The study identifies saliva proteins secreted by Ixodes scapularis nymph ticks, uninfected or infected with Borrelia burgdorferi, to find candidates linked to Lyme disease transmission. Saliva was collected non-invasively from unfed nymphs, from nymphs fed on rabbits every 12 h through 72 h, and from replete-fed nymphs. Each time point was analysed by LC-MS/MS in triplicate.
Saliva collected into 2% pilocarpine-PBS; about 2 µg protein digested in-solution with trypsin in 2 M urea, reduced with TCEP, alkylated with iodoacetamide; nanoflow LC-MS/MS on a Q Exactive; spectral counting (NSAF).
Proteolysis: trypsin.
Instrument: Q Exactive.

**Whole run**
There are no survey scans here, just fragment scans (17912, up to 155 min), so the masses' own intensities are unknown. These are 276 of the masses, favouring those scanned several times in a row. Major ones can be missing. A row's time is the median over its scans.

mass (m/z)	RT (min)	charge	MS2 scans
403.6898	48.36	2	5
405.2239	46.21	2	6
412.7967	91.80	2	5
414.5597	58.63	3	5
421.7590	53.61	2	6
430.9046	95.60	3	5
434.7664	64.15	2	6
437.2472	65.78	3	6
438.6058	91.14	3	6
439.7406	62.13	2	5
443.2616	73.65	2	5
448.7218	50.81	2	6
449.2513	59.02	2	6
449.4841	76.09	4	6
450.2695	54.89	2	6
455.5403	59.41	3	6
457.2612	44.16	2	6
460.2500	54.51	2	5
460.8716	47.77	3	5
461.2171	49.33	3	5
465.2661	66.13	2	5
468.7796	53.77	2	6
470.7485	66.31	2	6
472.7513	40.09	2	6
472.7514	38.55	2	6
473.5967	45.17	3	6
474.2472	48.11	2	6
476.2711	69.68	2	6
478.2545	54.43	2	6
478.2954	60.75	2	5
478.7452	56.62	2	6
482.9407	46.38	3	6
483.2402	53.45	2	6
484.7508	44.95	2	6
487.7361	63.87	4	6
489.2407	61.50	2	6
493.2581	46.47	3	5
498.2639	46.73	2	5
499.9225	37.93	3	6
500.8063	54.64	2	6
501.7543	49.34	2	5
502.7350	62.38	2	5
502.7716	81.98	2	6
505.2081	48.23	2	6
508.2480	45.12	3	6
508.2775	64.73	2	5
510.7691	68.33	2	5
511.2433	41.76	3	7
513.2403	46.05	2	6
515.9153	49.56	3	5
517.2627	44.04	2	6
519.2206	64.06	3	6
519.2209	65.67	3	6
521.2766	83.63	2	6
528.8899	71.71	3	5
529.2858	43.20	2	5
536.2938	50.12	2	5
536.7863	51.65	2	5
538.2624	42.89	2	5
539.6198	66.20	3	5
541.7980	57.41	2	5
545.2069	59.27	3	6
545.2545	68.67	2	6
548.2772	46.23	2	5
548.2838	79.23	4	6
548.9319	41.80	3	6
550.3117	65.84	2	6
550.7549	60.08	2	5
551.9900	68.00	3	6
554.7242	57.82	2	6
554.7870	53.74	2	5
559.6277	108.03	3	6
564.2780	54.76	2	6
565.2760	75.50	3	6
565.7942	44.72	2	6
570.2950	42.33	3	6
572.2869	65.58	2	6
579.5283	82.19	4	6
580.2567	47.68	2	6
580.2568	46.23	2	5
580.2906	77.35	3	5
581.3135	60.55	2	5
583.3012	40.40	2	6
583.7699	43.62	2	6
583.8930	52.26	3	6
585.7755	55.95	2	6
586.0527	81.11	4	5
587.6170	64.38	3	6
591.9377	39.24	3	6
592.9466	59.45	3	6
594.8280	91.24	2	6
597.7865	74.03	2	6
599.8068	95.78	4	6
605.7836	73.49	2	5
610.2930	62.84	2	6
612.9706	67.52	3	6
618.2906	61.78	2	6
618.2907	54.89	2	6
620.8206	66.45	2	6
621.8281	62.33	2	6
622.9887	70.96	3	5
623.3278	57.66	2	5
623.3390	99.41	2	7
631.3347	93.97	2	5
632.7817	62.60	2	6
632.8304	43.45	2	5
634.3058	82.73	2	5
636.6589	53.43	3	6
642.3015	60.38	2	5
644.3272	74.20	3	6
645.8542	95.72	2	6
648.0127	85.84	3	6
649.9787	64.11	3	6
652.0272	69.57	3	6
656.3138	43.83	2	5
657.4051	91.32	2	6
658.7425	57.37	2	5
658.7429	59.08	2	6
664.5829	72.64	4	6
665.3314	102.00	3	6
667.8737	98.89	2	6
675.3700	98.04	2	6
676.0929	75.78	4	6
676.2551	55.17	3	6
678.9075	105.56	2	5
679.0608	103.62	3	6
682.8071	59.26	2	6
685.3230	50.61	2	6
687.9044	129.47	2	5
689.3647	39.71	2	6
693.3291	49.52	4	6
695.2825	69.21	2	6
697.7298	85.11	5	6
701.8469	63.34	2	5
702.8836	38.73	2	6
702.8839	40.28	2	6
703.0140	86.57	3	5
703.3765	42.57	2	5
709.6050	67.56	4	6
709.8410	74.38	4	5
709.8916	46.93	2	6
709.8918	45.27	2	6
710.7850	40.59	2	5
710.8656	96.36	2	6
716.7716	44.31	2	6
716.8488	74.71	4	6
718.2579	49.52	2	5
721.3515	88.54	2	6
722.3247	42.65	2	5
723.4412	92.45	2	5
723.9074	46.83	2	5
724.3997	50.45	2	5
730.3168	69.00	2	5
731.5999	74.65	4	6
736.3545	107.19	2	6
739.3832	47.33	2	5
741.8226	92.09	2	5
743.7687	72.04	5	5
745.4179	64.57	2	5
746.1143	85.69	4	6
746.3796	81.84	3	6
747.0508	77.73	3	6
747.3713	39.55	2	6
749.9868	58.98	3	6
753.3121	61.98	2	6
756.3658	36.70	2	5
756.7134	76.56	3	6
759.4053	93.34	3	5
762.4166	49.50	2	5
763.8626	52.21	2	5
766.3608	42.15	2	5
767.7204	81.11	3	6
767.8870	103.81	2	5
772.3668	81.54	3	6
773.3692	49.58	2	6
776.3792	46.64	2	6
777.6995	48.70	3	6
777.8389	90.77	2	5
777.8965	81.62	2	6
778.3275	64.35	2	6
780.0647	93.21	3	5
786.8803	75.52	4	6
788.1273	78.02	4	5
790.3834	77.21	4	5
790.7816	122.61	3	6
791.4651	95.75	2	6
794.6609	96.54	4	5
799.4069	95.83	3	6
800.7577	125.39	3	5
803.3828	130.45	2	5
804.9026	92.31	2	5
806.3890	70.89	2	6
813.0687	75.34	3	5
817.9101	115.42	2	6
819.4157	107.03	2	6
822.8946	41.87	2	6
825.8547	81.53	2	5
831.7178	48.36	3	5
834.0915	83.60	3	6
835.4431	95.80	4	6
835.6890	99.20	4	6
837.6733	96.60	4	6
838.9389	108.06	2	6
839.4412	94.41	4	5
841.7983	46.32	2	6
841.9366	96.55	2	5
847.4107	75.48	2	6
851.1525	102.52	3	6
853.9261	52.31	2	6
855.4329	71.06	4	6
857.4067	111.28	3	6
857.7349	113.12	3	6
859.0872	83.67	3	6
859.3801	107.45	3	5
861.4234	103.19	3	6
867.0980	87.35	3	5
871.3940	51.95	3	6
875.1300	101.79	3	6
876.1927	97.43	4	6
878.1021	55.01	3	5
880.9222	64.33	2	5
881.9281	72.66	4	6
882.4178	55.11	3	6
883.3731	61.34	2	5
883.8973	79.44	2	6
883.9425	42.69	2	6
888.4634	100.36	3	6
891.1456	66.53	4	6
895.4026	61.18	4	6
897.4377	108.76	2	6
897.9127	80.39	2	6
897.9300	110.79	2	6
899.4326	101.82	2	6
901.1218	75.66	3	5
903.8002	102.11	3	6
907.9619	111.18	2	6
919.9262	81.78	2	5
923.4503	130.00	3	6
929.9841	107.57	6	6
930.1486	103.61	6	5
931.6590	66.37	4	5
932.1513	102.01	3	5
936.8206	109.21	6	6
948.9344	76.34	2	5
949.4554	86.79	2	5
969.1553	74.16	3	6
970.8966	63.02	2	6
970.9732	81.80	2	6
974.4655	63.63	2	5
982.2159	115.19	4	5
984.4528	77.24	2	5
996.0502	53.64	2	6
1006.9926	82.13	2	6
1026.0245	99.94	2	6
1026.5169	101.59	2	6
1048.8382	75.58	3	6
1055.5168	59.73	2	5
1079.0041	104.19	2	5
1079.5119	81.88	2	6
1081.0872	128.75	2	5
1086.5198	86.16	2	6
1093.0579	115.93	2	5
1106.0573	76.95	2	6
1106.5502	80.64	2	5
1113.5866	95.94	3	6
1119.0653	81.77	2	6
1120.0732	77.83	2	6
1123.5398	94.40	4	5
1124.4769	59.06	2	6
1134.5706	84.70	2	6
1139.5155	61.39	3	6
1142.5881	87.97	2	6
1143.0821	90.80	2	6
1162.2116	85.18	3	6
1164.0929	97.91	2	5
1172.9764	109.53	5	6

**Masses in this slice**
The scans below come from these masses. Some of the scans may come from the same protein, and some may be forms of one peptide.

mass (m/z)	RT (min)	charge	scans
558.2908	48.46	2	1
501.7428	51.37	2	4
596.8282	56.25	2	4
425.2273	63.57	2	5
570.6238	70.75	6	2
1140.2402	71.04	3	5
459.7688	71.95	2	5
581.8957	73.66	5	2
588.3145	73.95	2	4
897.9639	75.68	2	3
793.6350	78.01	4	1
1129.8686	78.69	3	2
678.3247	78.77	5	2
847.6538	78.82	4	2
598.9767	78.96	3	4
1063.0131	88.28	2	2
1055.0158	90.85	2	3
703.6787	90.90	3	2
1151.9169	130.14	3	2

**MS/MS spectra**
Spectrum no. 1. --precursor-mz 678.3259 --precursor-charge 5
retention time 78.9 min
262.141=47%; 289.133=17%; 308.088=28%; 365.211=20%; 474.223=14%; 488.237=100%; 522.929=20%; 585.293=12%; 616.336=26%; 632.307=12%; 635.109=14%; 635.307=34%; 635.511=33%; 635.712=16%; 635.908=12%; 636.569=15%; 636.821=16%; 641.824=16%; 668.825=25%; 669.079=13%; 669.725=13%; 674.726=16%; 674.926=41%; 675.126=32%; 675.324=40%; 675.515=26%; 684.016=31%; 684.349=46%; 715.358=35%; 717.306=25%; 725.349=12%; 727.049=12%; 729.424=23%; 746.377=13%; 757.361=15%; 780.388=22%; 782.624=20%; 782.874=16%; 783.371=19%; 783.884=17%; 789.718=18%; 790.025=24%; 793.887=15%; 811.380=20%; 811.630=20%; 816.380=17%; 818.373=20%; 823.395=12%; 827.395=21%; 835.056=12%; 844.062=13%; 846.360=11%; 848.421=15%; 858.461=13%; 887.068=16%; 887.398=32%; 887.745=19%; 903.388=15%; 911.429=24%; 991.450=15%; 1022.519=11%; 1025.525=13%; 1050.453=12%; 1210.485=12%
Identified fragments:
ion	m/z
y2	262.141
internal C(+57.02)K	289.133
y6++	365.211
b4	474.223
y4	488.237
y12+++	522.929
y5	616.336
y26^5	635.109
y26^5 isotope	635.307
y26^5 2nd isotope	635.511
y26^5 3rd isotope	635.712
y10++	641.824
precursor-H2O^5	674.726
precursor-NH3^5	674.926
precursor-NH3^5 isotope	675.126
precursor-NH3^5 2nd isotope	675.324
y17+++	684.016
y17+++ isotope	684.349
y11++	715.358
b6	717.306
y6	729.424
y12++	783.884
b14++	818.373
y13++	827.395
b21+++	844.062
b7	846.360
y7	858.461
b22+++	887.068
b22+++ isotope	887.398
b8	903.388
b16++	911.429
y17++	1025.525
b9	1050.453
b10	1210.485
Hits:
1. TDKEQDEGFC(+57.02)KPSIVSHFFNYEIKPEDK (99%)
Source protein: a variant or close relative of Putative vitellogenin-2 (A0A4D5RG15)

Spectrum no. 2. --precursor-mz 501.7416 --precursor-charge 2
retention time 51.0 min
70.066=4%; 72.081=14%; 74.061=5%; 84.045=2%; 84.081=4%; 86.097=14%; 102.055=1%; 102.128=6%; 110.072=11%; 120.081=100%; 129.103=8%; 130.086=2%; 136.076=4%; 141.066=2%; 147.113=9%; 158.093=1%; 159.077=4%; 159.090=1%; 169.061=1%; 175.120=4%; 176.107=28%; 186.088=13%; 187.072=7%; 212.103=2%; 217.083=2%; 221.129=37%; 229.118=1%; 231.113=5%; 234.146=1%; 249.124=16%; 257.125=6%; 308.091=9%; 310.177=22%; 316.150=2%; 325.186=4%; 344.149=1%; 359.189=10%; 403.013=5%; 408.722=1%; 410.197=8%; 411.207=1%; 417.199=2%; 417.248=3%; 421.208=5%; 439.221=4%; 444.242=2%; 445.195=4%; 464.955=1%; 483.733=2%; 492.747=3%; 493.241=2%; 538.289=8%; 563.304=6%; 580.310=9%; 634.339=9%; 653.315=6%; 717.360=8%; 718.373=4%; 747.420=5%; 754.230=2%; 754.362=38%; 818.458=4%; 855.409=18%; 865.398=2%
Identified fragments:
ion	m/z
imm. V	72.081
imm. T	74.061
imm. E-H2O	84.045
imm. K-NH3	84.081
imm. E	102.055
imm. F	120.081
y1-H2O	129.103
y1-NH3	130.086
imm. Y	136.076
y1	147.113
internal TD	217.083
a2	221.129
internal VE	229.118
b2-H2O	231.113
b2	249.124
y2	310.177
internal TDV	316.150
internal DVE	344.149
internal TTDV	417.199
y3-H2O	421.208
y3	439.221
internal TDVE	445.195
y4	538.289
y5	653.315
y6	754.362
y7	855.409
Hits:
1. FTTDVEYK (99%)
Source protein: a variant or close relative of Putative vitellogenin-2 (A0A4D5RG15)

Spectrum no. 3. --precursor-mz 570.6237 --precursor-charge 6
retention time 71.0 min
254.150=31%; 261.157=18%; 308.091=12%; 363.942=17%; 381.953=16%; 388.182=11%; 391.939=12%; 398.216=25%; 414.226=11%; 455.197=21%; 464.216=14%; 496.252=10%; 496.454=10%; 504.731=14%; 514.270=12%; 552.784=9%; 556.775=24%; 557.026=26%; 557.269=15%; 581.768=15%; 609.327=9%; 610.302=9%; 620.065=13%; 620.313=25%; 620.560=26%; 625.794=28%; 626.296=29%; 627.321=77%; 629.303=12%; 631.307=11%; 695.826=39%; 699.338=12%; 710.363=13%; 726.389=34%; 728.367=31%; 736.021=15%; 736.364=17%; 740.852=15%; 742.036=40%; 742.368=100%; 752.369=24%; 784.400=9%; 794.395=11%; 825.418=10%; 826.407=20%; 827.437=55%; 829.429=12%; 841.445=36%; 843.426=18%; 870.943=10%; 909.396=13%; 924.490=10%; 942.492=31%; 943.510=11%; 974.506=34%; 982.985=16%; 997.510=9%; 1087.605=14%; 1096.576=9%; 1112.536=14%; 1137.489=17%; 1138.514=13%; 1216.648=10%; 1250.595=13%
Identified fragments:
ion	m/z
internal PGV	254.150
y2	261.157
y3	398.216
y7++	414.226
b5-H2O	496.252
b5	514.270
y5-NH3	610.302
y5	627.321
y6	726.389
b7	728.367
y19+++	742.036
y19+++ isotope	742.368
y13++	784.400
y22+++	826.407
y7	827.437
b8	841.445
b9-H2O	924.490
b9	942.492
y8	974.506
y9	1087.605
b11	1096.576
y19++	1112.536
y10	1216.648
Hits:
1. VDGNKVDLTPGVPYSHTAHDVELFTVTQHNK (99%)
Source protein: a variant or close relative of Putative vitellogenin-2 (A0A4D5RG15)

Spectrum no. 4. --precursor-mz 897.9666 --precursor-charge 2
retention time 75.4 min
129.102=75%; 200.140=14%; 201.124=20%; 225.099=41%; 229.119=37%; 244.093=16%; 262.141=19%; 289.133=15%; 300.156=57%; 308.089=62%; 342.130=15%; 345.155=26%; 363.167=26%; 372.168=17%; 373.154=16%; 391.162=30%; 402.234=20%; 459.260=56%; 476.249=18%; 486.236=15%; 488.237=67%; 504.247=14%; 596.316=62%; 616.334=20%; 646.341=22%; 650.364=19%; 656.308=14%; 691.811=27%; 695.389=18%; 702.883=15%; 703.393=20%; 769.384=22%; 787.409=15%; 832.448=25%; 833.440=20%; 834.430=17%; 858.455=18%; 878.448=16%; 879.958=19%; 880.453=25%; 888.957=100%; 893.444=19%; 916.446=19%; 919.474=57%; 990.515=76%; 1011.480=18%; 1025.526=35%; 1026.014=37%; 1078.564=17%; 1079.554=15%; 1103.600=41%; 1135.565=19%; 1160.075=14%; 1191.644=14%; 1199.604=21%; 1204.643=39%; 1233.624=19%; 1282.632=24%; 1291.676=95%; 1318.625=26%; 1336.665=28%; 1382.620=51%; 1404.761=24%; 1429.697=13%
Identified fragments:
ion	m/z
y1-H2O	129.102
internal LS	201.124
internal SH	225.099
b3	244.093
a4	363.167
b4-H2O	373.154
b4	391.162
y4	402.234
y5	459.260
a5	476.249
b5-H2O	486.236
b5	504.247
y6	596.316
y13++	646.341
y7	695.389
y14++	702.883
y8	832.448
y17++	833.440
precursor-H2O++	888.957
y9	919.474
y10	990.515
y11	1103.600
b12	1199.604
y12	1204.643
y13	1291.676
b13	1336.665
y14	1404.761
Hits:
1. EGGFLSTLASHVHGPTGK (90%)
Source protein: a variant or close relative of Putative vitellogenin-2 (A0A4D5RG15)

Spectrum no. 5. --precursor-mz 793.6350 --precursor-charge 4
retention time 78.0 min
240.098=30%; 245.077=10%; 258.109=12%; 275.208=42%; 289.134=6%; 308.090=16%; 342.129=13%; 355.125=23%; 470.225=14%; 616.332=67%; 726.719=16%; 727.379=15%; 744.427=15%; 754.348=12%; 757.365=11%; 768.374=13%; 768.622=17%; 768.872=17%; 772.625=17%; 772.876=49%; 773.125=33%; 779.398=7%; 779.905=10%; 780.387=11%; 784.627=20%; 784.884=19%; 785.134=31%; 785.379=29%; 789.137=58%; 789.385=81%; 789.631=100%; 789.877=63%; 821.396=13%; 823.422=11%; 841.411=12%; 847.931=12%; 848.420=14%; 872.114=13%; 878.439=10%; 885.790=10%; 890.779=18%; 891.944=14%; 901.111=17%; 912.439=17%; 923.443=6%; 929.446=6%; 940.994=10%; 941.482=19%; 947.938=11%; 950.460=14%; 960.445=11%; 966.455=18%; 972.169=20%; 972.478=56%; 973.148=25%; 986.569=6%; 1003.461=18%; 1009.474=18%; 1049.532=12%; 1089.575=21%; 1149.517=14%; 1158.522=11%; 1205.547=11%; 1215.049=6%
Identified fragments:
ion	m/z
b2-H2O	240.098
b2	258.109
y2	275.208
internal PED	342.129
b3-H2O	355.125
internal KPED	470.225
y5	616.332
y18+++	726.719
y6	744.427
y12++	779.398
y12++ isotope	779.905
precursor-H2O++++	789.137
precursor-NH3++++	789.385
precursor-NH3++++ isotope	789.631
precursor-NH3++++ 2nd isotope	789.877
y13++	847.931
y22+++	890.779
y15++	940.994
b24+++	966.455
y8	986.569
b17-NH3++	1003.461
y18++	1089.575
b20-H2O++	1205.547
Hits:
1. EQDEGFC(+57.02)KPSIVSHFFNYEIKPEDKK (90%)
Source protein: a variant or close relative of Putative vitellogenin-2 (A0A4D5RG15)

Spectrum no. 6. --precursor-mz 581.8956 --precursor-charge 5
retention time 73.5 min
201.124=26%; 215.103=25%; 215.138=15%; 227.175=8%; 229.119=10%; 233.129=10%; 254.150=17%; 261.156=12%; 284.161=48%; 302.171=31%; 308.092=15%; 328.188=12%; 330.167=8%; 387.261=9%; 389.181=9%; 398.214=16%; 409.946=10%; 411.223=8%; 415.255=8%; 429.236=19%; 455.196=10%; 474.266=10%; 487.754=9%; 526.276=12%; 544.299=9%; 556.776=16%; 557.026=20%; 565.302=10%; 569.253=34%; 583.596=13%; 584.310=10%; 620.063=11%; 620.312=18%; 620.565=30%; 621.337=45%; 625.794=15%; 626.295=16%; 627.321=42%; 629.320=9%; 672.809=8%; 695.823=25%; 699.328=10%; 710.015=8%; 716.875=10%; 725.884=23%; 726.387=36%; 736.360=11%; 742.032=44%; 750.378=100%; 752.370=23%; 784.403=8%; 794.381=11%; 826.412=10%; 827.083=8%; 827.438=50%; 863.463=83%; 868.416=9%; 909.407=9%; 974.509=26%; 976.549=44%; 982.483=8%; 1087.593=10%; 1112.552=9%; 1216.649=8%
Against scan 3, this peptide measures about 513.26 Da lighter. The peaks in common include scan 3's y7, y8, y9, y10, y13++, y19++, y19+++ and y22+++. Shifted by that mass: scan 3's b7 to 215.103 (b2 here), b8 to 328.188 (b3 here), b9 to 429.236 (b4 here).
Identified fragments:
ion	m/z
b2	215.103
internal PGV	254.150
y2	261.156
internal TVT-H2O	284.161
internal TVT	302.171
b3	328.188
internal DLT	330.167
y3	398.214
b4-H2O	411.223
b4	429.236
y8++	487.754
y4	526.276
y9++	544.299
b6-H2O	565.302
y5	627.321
y6	726.387
y19+++	742.032
y13++	784.403
y22+++	826.412
y7	827.438
y8	974.509
y17++	982.483
y9	1087.593
y19++	1112.552
y10	1216.649
Hits:
1. VDLTPGVPYSHTAHDVELFTVTQHNK (99%)
Source protein: a variant or close relative of Putative vitellogenin-2 (A0A4D5RG15)

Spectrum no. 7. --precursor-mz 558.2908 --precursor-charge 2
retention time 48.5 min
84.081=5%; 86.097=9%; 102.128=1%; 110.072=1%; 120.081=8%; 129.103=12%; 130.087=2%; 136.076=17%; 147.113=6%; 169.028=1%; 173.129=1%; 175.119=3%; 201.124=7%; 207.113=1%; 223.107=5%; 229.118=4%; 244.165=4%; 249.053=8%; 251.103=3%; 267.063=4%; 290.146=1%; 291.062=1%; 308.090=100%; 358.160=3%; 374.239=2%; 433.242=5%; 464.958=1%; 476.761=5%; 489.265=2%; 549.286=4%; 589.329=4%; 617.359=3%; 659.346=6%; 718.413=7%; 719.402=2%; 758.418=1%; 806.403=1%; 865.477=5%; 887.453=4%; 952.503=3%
Identified fragments:
ion	m/z
imm. K-NH3	84.081
imm. L/I	86.097
imm. F	120.081
y1-H2O	129.103
y1-NH3	130.087
imm. Y	136.076
y1	147.113
a2	223.107
b2	251.103
y3	374.239
y7++	433.242
y8++	476.761
y4	489.265
precursor-H2O++	549.286
y5	617.359
y6	718.413
y7	865.477
y8	952.503
Hits:
1. YSFTKDNLK (99%)
Source protein: a variant or close relative of Putative vitellogenin-2 (A0A4D5RG15)

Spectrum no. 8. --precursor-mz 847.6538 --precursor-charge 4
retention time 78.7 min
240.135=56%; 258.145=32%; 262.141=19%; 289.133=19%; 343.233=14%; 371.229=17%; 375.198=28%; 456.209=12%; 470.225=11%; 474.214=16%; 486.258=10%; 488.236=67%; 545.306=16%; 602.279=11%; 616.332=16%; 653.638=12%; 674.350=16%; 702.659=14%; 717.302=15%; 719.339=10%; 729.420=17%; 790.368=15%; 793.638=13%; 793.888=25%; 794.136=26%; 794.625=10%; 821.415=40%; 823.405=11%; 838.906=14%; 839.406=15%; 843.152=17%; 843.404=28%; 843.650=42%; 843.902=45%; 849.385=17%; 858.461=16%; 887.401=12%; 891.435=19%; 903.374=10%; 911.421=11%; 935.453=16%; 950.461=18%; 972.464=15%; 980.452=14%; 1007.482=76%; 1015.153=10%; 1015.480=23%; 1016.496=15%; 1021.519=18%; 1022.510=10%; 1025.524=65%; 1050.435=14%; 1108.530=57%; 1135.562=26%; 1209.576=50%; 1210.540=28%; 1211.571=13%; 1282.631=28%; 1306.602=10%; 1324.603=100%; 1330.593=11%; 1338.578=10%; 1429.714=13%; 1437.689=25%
The same neutral mass as scan 1, at another charge and at about the same time. Recurring here: scan 1's b9, b16++, y2, y4, y5, y6, y7 and y17++.
Identified fragments:
ion	m/z
y2	262.141
b4-H2O	456.209
y4-H2O	470.225
b4	474.214
y4	488.236
b5	602.279
y5	616.332
b17+++	653.638
b18+++	702.659
b6	717.302
y6	729.420
y26++++	793.638
y26++++ isotope	793.888
y26++++ 2nd isotope	794.136
precursor-H2O++++	843.152
precursor-NH3++++	843.404
precursor-NH3++++ isotope	843.650
precursor-NH3++++ 2nd isotope	843.902
y7	858.461
b8	903.374
b16++	911.421
y25+++	1015.153
y25+++ isotope	1015.480
y17-H2O++	1016.496
y8	1021.519
y17++	1025.524
b9	1050.435
y9	1135.562
y10	1282.631
b11	1338.578
y11	1429.714
Hits:
1. TDKEQDEGFC(+57.02)KPSIVSHFFNYEIKPEDK (99%)
Source protein: a variant or close relative of Putative vitellogenin-2 (A0A4D5RG15)
Apparently also in the isolation window: ASVIDTTGEFEAVAER, charge 2, m/z 847.92; its peaks: b3 258.145, b4 371.229, y3 375.198, b5 486.258, y5 545.306, y6 674.350, y7 821.415, y8 950.461, y9 1007.482, y10 1108.530, y11 1209.576, y12 1324.603, y13 1437.689

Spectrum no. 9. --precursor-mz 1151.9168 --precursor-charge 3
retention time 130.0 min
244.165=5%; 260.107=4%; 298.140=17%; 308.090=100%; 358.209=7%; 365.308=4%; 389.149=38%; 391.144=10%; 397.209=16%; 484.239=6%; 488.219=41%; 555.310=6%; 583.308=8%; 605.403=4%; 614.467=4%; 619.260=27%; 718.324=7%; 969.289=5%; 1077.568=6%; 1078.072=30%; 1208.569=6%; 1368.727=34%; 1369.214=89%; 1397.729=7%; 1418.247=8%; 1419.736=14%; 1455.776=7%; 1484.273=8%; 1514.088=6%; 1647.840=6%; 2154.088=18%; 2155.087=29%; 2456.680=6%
Identified fragments:
ion	m/z
y2	244.165
y3	358.209
b3	389.149
internal PSELG	484.239
b4	488.219
internal PSELGV	583.308
b5	619.260
b6	718.324
y17++	1077.568
y23++	1368.727
y11	1397.729
y24++	1418.247
y13	1647.840
y17	2154.088
y17 isotope	2155.087
Hits:
1. DIC(+57.02)VMVPSELGVPVFYHILQVEYMYINPK (90%)
Source protein: a variant or close relative of Putative vitellogenin-2 (A0A4D5RG15)

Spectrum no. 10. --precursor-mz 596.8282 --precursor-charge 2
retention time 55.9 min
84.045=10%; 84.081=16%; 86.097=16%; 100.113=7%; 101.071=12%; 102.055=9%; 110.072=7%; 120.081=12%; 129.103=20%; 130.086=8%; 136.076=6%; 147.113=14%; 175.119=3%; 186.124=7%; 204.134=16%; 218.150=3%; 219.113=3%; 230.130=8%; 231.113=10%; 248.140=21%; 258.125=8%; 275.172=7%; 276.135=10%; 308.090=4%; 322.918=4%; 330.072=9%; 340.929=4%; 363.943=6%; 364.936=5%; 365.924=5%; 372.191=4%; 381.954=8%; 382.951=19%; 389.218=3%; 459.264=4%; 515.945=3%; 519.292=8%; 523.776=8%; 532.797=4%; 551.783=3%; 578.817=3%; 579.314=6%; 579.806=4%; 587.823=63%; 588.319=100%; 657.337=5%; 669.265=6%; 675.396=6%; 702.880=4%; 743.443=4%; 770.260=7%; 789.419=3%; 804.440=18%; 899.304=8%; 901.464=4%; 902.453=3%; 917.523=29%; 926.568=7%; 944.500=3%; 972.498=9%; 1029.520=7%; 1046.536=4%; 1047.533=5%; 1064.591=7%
Identified fragments:
ion	m/z
imm. E-H2O	84.045
imm. K-NH3	84.081
imm. L/I	86.097
a1	101.071
imm. E	102.055
imm. F	120.081
y1-H2O	129.103
y1-NH3	130.086
y1	147.113
y2-H2O	186.124
y2	204.134
internal FA	219.113
a2	248.140
b2-H2O	258.125
y3	275.172
b2	276.135
b3-NH3	372.191
b3	389.218
y8++	459.264
y5	519.292
b9++	523.776
y9++	532.797
precursor-H2O++	587.823
precursor-NH3++	588.319
b5-NH3	657.337
y6	675.396
y7	804.440
b7-NH3	901.464
y8	917.523
b8-NH3	972.498
b9-NH3	1029.520
b9	1046.536
b9 isotope	1047.533
y9	1064.591
Hits:
1. QFIERPFAGK (99%)
Source protein: a variant or close relative of Putative vitellogenin-2 (A0A4D5RG15)

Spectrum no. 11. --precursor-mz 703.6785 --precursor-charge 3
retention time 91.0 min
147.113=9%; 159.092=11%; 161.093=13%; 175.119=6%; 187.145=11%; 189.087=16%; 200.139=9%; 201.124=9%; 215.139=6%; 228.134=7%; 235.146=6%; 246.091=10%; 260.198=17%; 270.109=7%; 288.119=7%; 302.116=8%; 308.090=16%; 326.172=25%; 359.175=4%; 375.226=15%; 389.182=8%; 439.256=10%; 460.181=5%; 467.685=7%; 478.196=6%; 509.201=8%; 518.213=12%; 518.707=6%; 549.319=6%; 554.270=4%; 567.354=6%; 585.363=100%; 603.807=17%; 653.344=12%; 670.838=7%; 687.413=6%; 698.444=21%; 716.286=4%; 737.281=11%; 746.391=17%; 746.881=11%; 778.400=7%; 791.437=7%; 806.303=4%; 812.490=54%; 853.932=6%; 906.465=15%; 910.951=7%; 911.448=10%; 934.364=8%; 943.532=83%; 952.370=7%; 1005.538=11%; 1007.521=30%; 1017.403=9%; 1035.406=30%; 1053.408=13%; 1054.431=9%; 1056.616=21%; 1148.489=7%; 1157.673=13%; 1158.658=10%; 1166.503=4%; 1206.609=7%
Identified fragments:
ion	m/z
y1	147.113
a2	161.093
internal TI-CO	187.145
b2	189.087
internal NL-CO	200.139
internal TI	215.139
internal NL	228.134
internal MN	246.091
y2	260.198
b3-H2O	302.116
internal PID	326.172
internal IMN	359.175
y3	375.226
internal LPID	439.256
b5	478.196
y5-H2O	567.354
y5	585.363
y6	698.444
b8	737.281
b9-H2O	806.303
y7	812.490
b10-H2O	934.364
y8	943.532
b10	952.370
b11-H2O	1035.406
y9	1056.616
b12-H2O	1148.489
y10	1157.673
b12	1166.503
Hits:
1. TSMGTGSDSQTIMNLPIDLK (99%)
Source protein: a variant or close relative of Putative vitellogenin-2 (A0A4D5RG15)

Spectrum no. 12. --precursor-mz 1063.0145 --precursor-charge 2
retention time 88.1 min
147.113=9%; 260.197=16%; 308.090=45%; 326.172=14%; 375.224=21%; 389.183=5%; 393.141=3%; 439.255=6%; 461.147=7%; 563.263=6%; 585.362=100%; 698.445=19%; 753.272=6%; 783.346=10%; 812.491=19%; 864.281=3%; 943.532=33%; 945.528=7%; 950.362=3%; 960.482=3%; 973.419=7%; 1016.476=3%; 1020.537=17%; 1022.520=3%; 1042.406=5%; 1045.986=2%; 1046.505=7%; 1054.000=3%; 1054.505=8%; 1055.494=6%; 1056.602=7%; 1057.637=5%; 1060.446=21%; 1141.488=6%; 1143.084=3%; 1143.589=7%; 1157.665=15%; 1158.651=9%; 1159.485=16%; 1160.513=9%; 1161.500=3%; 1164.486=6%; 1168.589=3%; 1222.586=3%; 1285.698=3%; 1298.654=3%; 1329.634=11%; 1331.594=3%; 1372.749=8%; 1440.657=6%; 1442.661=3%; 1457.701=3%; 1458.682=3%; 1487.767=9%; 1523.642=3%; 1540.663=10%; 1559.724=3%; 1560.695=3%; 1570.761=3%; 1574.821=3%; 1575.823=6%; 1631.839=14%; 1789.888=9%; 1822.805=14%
Relative to scan 11, the neutral mass is about 16.00 Da heavier. Shared peaks include scan 11's y2, y3, y5, y6, y7, y8, y9 and y10. Moved by the same mass: scan 11's b8 to 753.272.
Identified fragments:
ion	m/z
y1	147.113
y2	260.197
internal PID	326.172
y3	375.224
b4	393.141
internal LPID	439.255
y5	585.362
y6	698.445
b8	753.272
y7	812.491
y8	943.532
b10-H2O	950.362
precursor-H2O++	1054.000
precursor-NH3++	1054.505
y9	1056.602
y10	1157.665
b12-H2O	1164.486
y11	1285.698
y12	1372.749
y13	1487.767
b15-NH3	1523.642
b15	1540.663
y14	1574.821
y15	1631.839
y17	1789.888
Hits:
1. TSM(+15.99)GTGSDSQTIMNLPIDLK (99%)
Source protein: a variant or close relative of Putative vitellogenin-2 (A0A4D5RG15)

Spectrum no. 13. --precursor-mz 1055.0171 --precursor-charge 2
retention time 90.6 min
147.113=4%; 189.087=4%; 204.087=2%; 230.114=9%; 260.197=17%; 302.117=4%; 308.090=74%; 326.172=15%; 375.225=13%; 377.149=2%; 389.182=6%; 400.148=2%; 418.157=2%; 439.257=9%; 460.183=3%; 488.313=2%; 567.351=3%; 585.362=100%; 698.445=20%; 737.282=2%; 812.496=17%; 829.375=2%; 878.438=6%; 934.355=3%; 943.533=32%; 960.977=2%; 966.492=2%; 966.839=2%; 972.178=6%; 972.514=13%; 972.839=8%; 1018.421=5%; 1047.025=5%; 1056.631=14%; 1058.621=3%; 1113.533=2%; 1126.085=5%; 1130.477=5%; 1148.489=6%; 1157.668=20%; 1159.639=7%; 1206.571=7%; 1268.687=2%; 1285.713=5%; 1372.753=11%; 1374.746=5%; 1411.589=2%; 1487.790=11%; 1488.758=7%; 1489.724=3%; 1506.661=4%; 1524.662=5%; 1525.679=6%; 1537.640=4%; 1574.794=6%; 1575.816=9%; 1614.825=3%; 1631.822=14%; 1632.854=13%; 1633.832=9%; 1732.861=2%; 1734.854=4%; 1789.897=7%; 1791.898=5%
Same neutral mass as scan 11, at another charge and at about the same time. Recurring here: that scan's y2, y3, y5, y6, y7, y8, y9 and y10.
Identified fragments:
ion	m/z
y1	147.113
b2	189.087
internal QT	230.114
y2	260.197
b3-H2O	302.117
internal PID	326.172
y3	375.225
b4	377.149
internal SDSQ	418.157
internal LPID	439.257
b5-H2O	460.183
y4	488.313
y5-H2O	567.351
y5	585.362
y6	698.445
b8	737.282
y7	812.496
b10-H2O	934.355
y8	943.533
y18++	960.977
y9	1056.631
b12-H2O	1148.489
y10	1157.668
y11-NH3	1268.687
y11	1285.713
y12	1372.753
b14	1411.589
y13	1487.790
b15-H2O	1506.661
b15	1524.662
y14	1574.794
y15-NH3	1614.825
y15	1631.822
y16	1732.861
y17	1789.897
Hits:
1. TSMGTGSDSQTIMNLPIDLK (99%)
Source protein: a variant or close relative of Putative vitellogenin-2 (A0A4D5RG15)

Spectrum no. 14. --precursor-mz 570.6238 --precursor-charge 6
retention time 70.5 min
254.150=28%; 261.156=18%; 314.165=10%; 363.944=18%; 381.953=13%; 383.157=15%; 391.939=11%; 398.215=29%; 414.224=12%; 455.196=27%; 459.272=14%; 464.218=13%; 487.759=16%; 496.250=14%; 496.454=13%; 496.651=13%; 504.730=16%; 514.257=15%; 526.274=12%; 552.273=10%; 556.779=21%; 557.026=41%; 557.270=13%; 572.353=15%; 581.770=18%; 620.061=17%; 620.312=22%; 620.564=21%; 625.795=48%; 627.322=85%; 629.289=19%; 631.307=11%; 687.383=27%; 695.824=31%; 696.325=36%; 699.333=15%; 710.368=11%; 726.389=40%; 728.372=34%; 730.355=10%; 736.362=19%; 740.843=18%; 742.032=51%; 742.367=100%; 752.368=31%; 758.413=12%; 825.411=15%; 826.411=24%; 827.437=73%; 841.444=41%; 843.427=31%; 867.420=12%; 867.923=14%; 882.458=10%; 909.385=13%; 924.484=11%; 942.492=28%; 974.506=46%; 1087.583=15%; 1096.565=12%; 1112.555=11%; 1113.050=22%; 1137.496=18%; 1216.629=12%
The same precursor as scan 3 and at about the same time. The peaks in common include scan 3's y7, y7++, y8, y9, y10, y19++, y19+++ and y22+++.
Identified fragments:
ion	m/z
internal PGV	254.150
y2	261.156
y5++	314.165
y3	398.215
y7++	414.224
y8++	487.759
b5-H2O	496.250
b5	514.257
y4	526.274
y5	627.322
y6	726.389
y19+++	742.032
y19+++ isotope	742.367
y22+++	826.411
y7	827.437
b8	841.444
b9-H2O	924.484
b9	942.492
y8	974.506
y9	1087.583
b11	1096.565
y19++	1112.555
y19++ isotope	1113.050
y10	1216.629
Hits:
1. VDGNKVDLTPGVPYSHTAHDVELFTVTQHNK (99%)
Source protein: a variant or close relative of Putative vitellogenin-2 (A0A4D5RG15)

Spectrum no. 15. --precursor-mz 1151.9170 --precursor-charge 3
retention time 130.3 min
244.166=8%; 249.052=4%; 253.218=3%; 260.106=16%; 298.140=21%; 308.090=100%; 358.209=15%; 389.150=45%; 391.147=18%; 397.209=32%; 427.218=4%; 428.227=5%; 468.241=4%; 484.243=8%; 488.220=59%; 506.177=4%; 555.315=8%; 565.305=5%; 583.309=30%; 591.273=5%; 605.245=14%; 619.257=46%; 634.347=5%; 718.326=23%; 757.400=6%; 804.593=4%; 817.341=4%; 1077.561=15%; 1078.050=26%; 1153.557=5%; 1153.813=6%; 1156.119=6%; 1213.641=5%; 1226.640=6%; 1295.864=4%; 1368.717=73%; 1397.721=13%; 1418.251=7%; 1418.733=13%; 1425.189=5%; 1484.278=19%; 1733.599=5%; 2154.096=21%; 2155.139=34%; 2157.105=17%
Same precursor as scan 9 and at about the same time. The peaks in common include scan 9's b6, y2, y3, y11, y17, y17++, y23++ and y24++.
Identified fragments:
ion	m/z
y2	244.166
internal C(+57.02)V	260.106
y3	358.209
b3	389.150
internal C(+57.02)VM	391.147
internal PSEL	427.218
internal PSELG	484.243
b4	488.220
internal PSELGV	583.309
b5	619.257
y5	634.347
b6	718.326
internal PVFYHI	757.400
y17++	1077.561
y23++	1368.717
y11	1397.721
y24++	1418.251
y17	2154.096
Hits:
1. DIC(+57.02)VMVPSELGVPVFYHILQVEYMYINPK (90%)
Source protein: a variant or close relative of Putative vitellogenin-2 (A0A4D5RG15)

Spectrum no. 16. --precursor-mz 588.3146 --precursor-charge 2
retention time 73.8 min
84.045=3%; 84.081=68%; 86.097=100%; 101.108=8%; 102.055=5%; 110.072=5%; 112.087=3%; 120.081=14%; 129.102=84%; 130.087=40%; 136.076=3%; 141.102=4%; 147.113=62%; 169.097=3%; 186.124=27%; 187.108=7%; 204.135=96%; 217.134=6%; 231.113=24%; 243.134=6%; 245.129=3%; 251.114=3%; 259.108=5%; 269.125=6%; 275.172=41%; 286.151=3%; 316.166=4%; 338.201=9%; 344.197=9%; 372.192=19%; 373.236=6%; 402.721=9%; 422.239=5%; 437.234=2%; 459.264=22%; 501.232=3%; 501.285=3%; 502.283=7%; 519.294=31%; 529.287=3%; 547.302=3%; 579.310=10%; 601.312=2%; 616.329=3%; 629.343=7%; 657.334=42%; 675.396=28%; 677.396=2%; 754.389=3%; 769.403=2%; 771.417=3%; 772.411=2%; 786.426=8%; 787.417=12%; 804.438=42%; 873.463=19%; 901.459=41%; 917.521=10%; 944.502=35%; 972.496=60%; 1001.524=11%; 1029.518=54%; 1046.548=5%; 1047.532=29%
Relative to scan 10, this peptide measures about 17.03 Da lighter. The peaks in common include scan 10's y1, y2, y3, y5, y6, y7, y8 and y8++. Shifted by that mass: that scan's b2 to 259.108, b3 to 372.192, b9 to 1029.518.
Identified fragments:
ion	m/z
a1	84.045
imm. K-NH3	84.081
imm. L/I	86.097
imm. K	101.108
imm. E	102.055
imm. R-NH3	112.087
imm. F	120.081
y1-H2O	129.102
y1-NH3	130.087
y1	147.113
y2-H2O	186.124
y2-NH3	187.108
y2	204.135
internal PF-CO	217.134
a2	231.113
internal IE	243.134
internal PF	245.129
b2	259.108
y3	275.172
internal ER	286.151
internal PFA	316.166
y6++	338.201
a3	344.197
b3	372.192
y7++	402.721
y4	422.239
y8++	459.264
b4	501.232
y5	519.294
precursor-H2O++	579.310
a5	629.343
b5	657.334
y6	675.396
b6	754.389
y7-H2O	786.426
y7-NH3	787.417
y7	804.438
a7	873.463
b7	901.459
y8	917.521
a8	944.502
b8	972.496
a9	1001.524
b9	1029.518
Hits:
1. (-17.03)-QFIERPFAGK (99%)
Source protein: a variant or close relative of Putative vitellogenin-2 (A0A4D5RG15)

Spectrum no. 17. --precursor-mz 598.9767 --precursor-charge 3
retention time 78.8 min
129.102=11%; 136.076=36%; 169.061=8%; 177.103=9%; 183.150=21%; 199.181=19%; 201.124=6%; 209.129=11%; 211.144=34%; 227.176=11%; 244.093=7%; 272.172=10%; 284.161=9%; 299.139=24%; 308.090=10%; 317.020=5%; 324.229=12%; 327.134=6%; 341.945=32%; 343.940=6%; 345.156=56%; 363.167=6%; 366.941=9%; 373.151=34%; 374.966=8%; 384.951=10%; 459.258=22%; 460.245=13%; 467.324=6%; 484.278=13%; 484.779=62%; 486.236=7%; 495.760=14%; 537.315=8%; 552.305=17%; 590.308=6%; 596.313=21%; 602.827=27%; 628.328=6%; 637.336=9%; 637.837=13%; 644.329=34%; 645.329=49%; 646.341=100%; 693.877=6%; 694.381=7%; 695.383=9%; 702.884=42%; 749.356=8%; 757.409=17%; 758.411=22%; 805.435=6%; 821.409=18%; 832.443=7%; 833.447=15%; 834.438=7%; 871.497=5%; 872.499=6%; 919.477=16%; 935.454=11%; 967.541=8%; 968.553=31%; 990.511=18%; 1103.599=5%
The same neutral mass as scan 4, in a different charge state, but 3 min later. The peaks in common include scan 4's y7, y8, y9, y10, y11, y13++, y14++ and y17++.
Identified fragments:
ion	m/z
y1-H2O	129.102
b2-H2O	169.061
b3	244.093
b4-H2O	373.151
y5	459.258
y9++	460.245
b5-H2O	486.236
y10++	495.760
y11++	552.305
y6	596.313
y12++	602.827
y13-H2O++	637.336
y13-NH3++	637.837
y13++	646.341
y14-H2O++	693.877
y14-NH3++	694.381
y7	695.383
y14++	702.884
y8	832.443
y17++	833.447
y9	919.477
y10	990.511
y11	1103.599
Hits:
1. EGGFLSTLASHVHGPTGK (99%)
Source protein: a variant or close relative of Putative vitellogenin-2 (A0A4D5RG15)

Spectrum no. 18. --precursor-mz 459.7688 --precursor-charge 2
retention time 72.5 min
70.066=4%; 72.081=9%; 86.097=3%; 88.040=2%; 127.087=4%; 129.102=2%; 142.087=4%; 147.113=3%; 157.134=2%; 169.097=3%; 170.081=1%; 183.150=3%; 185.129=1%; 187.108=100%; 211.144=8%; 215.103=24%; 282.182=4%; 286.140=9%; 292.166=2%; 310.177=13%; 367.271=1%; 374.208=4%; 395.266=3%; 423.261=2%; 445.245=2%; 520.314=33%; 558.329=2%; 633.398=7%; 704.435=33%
Identified fragments:
ion	m/z
imm. P	70.066
imm. V	72.081
imm. L/I	86.097
a1	88.040
y1-H2O	129.102
y1	147.113
internal AL-CO	157.134
internal LP-CO	183.150
internal AL	185.129
a2	187.108
internal LP	211.144
b2	215.103
internal ALP	282.182
b3	286.140
y2-H2O	292.166
y2	310.177
internal PLY	374.208
internal ALPL	395.266
y3	423.261
y4	520.314
y5	633.398
y6	704.435
Hits:
1. DVALPLYK (99%)
Source protein: a variant or close relative of Putative vitellogenin-2 (A0A4D5RG15)

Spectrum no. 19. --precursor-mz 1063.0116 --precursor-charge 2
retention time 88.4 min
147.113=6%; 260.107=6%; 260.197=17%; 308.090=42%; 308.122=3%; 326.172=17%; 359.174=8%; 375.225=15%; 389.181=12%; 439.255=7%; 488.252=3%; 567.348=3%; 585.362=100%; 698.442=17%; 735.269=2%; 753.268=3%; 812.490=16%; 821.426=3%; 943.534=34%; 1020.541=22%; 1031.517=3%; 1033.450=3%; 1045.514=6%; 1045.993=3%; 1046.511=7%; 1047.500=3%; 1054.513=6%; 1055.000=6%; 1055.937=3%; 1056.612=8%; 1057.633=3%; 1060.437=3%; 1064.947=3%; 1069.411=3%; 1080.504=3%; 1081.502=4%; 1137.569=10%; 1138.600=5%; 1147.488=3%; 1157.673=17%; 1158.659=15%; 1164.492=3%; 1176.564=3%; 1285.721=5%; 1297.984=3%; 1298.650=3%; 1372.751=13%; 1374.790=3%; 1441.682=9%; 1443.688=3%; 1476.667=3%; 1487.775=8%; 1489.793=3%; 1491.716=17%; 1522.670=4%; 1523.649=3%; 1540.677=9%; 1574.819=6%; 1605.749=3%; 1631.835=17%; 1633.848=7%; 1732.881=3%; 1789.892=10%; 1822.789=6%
The same precursor as scan 12 and at about the same time. Recurring here: that scan's y9, y10, y11, y12, y13, y14, y15 and y17.
Identified fragments:
ion	m/z
y1	147.113
y2	260.197
internal PID	326.172
internal IMN	359.174
y3	375.225
internal LPID	439.255
y5-H2O	567.348
y5	585.362
y6	698.442
b8-H2O	735.269
b8	753.268
y7	812.490
y8	943.534
y9	1056.612
b11	1069.411
y10	1157.673
b12-H2O	1164.492
y11	1285.721
y12	1372.751
b15-CH4SO	1476.667
y13	1487.775
b15-NH3	1523.649
b15	1540.677
y14	1574.819
y15	1631.835
y16	1732.881
y17	1789.892
Hits:
1. TSM(+15.99)GTGSDSQTIMNLPIDLK (99%)
Source protein: a variant or close relative of Putative vitellogenin-2 (A0A4D5RG15)

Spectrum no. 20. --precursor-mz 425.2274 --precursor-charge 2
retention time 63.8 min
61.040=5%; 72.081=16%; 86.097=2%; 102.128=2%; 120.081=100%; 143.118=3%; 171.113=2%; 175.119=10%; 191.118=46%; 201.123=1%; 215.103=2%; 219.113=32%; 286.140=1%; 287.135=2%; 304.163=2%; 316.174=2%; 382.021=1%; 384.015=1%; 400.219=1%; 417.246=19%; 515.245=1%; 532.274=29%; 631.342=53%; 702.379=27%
Identified fragments:
ion	m/z
imm. V	72.081
imm. L/I	86.097
imm. F	120.081
internal AV-CO	143.118
internal AV	171.113
y1	175.119
a2	191.118
internal VD	215.103
b2	219.113
internal AVD	286.140
y2-NH3	287.135
y2	304.163
y5++	316.174
y3-NH3	400.219
y3	417.246
y4-NH3	515.245
y4	532.274
y5	631.342
y6	702.379
Hits:
1. FAVDLER (99%)
Source protein: a variant or close relative of Putative vitellogenin-2 (A0A4D5RG15)

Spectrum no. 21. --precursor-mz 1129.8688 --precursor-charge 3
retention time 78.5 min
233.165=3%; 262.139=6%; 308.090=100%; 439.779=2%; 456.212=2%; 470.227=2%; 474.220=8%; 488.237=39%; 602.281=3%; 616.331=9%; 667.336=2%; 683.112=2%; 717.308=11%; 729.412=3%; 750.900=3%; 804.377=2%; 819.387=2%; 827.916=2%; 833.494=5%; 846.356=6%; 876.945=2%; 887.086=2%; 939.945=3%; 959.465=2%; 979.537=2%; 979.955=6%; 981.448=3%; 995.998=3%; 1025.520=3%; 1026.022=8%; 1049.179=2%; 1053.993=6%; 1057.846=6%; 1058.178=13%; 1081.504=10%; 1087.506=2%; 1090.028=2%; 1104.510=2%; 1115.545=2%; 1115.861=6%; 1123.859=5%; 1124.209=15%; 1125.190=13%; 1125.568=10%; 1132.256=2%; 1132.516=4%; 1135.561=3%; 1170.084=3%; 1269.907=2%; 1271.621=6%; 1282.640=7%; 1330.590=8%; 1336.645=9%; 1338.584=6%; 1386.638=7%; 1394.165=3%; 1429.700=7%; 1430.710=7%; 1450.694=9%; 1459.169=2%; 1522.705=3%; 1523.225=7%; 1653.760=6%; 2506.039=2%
The same neutral mass as scan 8, at another charge and at about the same time. Shared peaks include scan 8's y2, y4, y5, y6, y9, y10, y11 and y17++.
Identified fragments:
ion	m/z
y2	262.139
b4-H2O	456.212
y4-H2O	470.227
b4	474.220
y4	488.237
b5	602.281
y5	616.331
b6	717.308
y6	729.412
b7	846.356
y14++	876.945
b17++	979.955
y17++	1025.520
y26+++	1057.846
y26+++ isotope	1058.178
precursor-H2O+++	1123.859
precursor-NH3+++	1124.209
y9	1135.561
y21++	1271.621
y10	1282.640
b11	1338.584
b23++	1386.638
y11	1429.700
y11 isotope	1430.710
b24++	1450.694
y13	1653.760
Hits:
1. TDKEQDEGFC(+57.02)KPSIVSHFFNYEIKPEDK (99%)
Source protein: a variant or close relative of Putative vitellogenin-2 (A0A4D5RG15)

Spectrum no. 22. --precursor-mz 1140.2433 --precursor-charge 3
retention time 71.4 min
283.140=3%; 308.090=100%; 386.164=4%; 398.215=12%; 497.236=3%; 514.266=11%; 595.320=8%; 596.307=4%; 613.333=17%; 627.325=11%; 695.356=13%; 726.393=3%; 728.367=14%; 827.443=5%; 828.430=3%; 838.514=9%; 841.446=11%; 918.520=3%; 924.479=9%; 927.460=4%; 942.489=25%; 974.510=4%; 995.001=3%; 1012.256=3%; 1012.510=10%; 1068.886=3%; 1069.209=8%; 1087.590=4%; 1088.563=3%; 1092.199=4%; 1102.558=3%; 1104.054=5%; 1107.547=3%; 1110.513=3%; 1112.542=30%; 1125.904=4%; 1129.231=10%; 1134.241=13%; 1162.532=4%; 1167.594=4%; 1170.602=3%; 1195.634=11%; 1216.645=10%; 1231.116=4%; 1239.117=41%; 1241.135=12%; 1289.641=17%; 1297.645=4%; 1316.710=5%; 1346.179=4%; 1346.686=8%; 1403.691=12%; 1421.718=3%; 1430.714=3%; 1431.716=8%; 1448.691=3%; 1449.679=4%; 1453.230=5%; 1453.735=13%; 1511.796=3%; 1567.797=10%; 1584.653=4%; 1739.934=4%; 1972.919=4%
The same neutral mass as scan 14, in a different charge state. Recurring here: scan 14's y3, y5, y6, y7, y8, y9, y10 and y19++.
Identified fragments:
ion	m/z
b4	386.164
y3	398.215
b5-NH3	497.236
b5	514.266
b6-H2O	595.320
b6-NH3	596.307
b6	613.333
y5	627.325
y6	726.393
b7	728.367
y7	827.443
b8	841.446
b9-H2O	924.479
b9	942.489
y8	974.510
b19++	995.001
y9	1087.590
y19++	1112.542
precursor-H2O+++	1134.241
b12	1195.634
y10	1216.645
y22++	1239.117
y23++	1289.641
y24++	1346.179
y24++ isotope	1346.686
y25++	1403.691
y12	1430.714
y26++	1453.230
y26++ isotope	1453.735
y13	1567.797
Hits:
1. VDGNKVDLTPGVPYSHTAHDVELFTVTQHNK (99%)
Source protein: a variant or close relative of Putative vitellogenin-2 (A0A4D5RG15)

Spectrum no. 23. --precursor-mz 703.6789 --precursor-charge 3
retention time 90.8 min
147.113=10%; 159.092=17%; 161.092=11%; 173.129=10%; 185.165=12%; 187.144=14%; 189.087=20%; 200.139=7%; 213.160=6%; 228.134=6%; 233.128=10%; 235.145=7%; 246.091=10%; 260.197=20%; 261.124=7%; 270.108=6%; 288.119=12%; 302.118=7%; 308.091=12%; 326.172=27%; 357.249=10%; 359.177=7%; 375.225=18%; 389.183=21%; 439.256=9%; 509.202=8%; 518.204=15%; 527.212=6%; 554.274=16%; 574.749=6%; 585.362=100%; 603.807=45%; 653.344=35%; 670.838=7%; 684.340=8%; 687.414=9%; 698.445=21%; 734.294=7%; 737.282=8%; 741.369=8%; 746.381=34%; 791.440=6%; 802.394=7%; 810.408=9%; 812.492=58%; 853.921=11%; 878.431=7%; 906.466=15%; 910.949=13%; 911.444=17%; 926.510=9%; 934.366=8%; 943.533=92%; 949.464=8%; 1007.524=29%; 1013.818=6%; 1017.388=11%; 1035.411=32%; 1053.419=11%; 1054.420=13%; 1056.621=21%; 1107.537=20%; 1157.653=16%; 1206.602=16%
The same precursor as scan 11 and at about the same time. Recurring here: that scan's y2, y3, y5, y6, y7, y8, y9 and y10.
Identified fragments:
ion	m/z
y1	147.113
a2	161.092
b2	189.087
internal NL-CO	200.139
internal NL	228.134
internal MN	246.091
y2	260.197
b3-H2O	302.118
internal PID	326.172
internal IMN	359.177
y3	375.225
internal LPID	439.256
y5	585.362
y6	698.445
b8	737.282
y7	812.492
y8-NH3	926.510
b10-H2O	934.366
y8	943.533
b11-H2O	1035.411
b11	1053.419
b11 isotope	1054.420
y9	1056.621
y10	1157.653
Hits:
1. TSMGTGSDSQTIMNLPIDLK (99%)
Source protein: a variant or close relative of Putative vitellogenin-2 (A0A4D5RG15)

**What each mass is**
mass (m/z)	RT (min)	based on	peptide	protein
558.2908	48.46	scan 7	YSFTKDNLK	a variant or close relative of Putative vitellogenin-2 (A0A4D5RG15)
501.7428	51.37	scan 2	FTTDVEYK	a variant or close relative of Putative vitellogenin-2 (A0A4D5RG15)
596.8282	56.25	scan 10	QFIERPFAGK	a variant or close relative of Putative vitellogenin-2 (A0A4D5RG15)
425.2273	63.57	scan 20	FAVDLER	a variant or close relative of Putative vitellogenin-2 (A0A4D5RG15)
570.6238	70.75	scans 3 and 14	VDGNKVDLTPGVPYSHTAHDVELFTVTQHNK	a variant or close relative of Putative vitellogenin-2 (A0A4D5RG15)
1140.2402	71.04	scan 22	VDGNKVDLTPGVPYSHTAHDVELFTVTQHNK	a variant or close relative of Putative vitellogenin-2 (A0A4D5RG15)
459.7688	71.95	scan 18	DVALPLYK	a variant or close relative of Putative vitellogenin-2 (A0A4D5RG15)
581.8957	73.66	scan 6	VDLTPGVPYSHTAHDVELFTVTQHNK	a variant or close relative of Putative vitellogenin-2 (A0A4D5RG15)
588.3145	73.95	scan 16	(-17.03)-QFIERPFAGK	a variant or close relative of Putative vitellogenin-2 (A0A4D5RG15)
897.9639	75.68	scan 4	EGGFLSTLASHVHGPTGK	a variant or close relative of Putative vitellogenin-2 (A0A4D5RG15)
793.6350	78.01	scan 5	EQDEGFC(+57.02)KPSIVSHFFNYEIKPEDKK	a variant or close relative of Putative vitellogenin-2 (A0A4D5RG15)
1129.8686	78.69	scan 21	TDKEQDEGFC(+57.02)KPSIVSHFFNYEIKPEDK	a variant or close relative of Putative vitellogenin-2 (A0A4D5RG15)
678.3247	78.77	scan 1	TDKEQDEGFC(+57.02)KPSIVSHFFNYEIKPEDK	a variant or close relative of Putative vitellogenin-2 (A0A4D5RG15)
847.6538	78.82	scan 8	TDKEQDEGFC(+57.02)KPSIVSHFFNYEIKPEDK	a variant or close relative of Putative vitellogenin-2 (A0A4D5RG15)
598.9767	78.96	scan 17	EGGFLSTLASHVHGPTGK	a variant or close relative of Putative vitellogenin-2 (A0A4D5RG15)
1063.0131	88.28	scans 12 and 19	TSM(+15.99)GTGSDSQTIMNLPIDLK	a variant or close relative of Putative vitellogenin-2 (A0A4D5RG15)
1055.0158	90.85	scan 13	TSMGTGSDSQTIMNLPIDLK	a variant or close relative of Putative vitellogenin-2 (A0A4D5RG15)
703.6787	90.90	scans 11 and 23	TSMGTGSDSQTIMNLPIDLK	a variant or close relative of Putative vitellogenin-2 (A0A4D5RG15)
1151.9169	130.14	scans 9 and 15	DIC(+57.02)VMVPSELGVPVFYHILQVEYMYINPK	a variant or close relative of Putative vitellogenin-2 (A0A4D5RG15)

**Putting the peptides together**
- Scans 1, 2, 3, 4, 5, 6, 7, 8, 9, 10, 11, 12, 13, 14, 15, 16, 17, 18, 19, 20, 21, 22 and 23: 12 peptides of Putative vitellogenin-2 (A0A4D5RG15) or of its close relatives.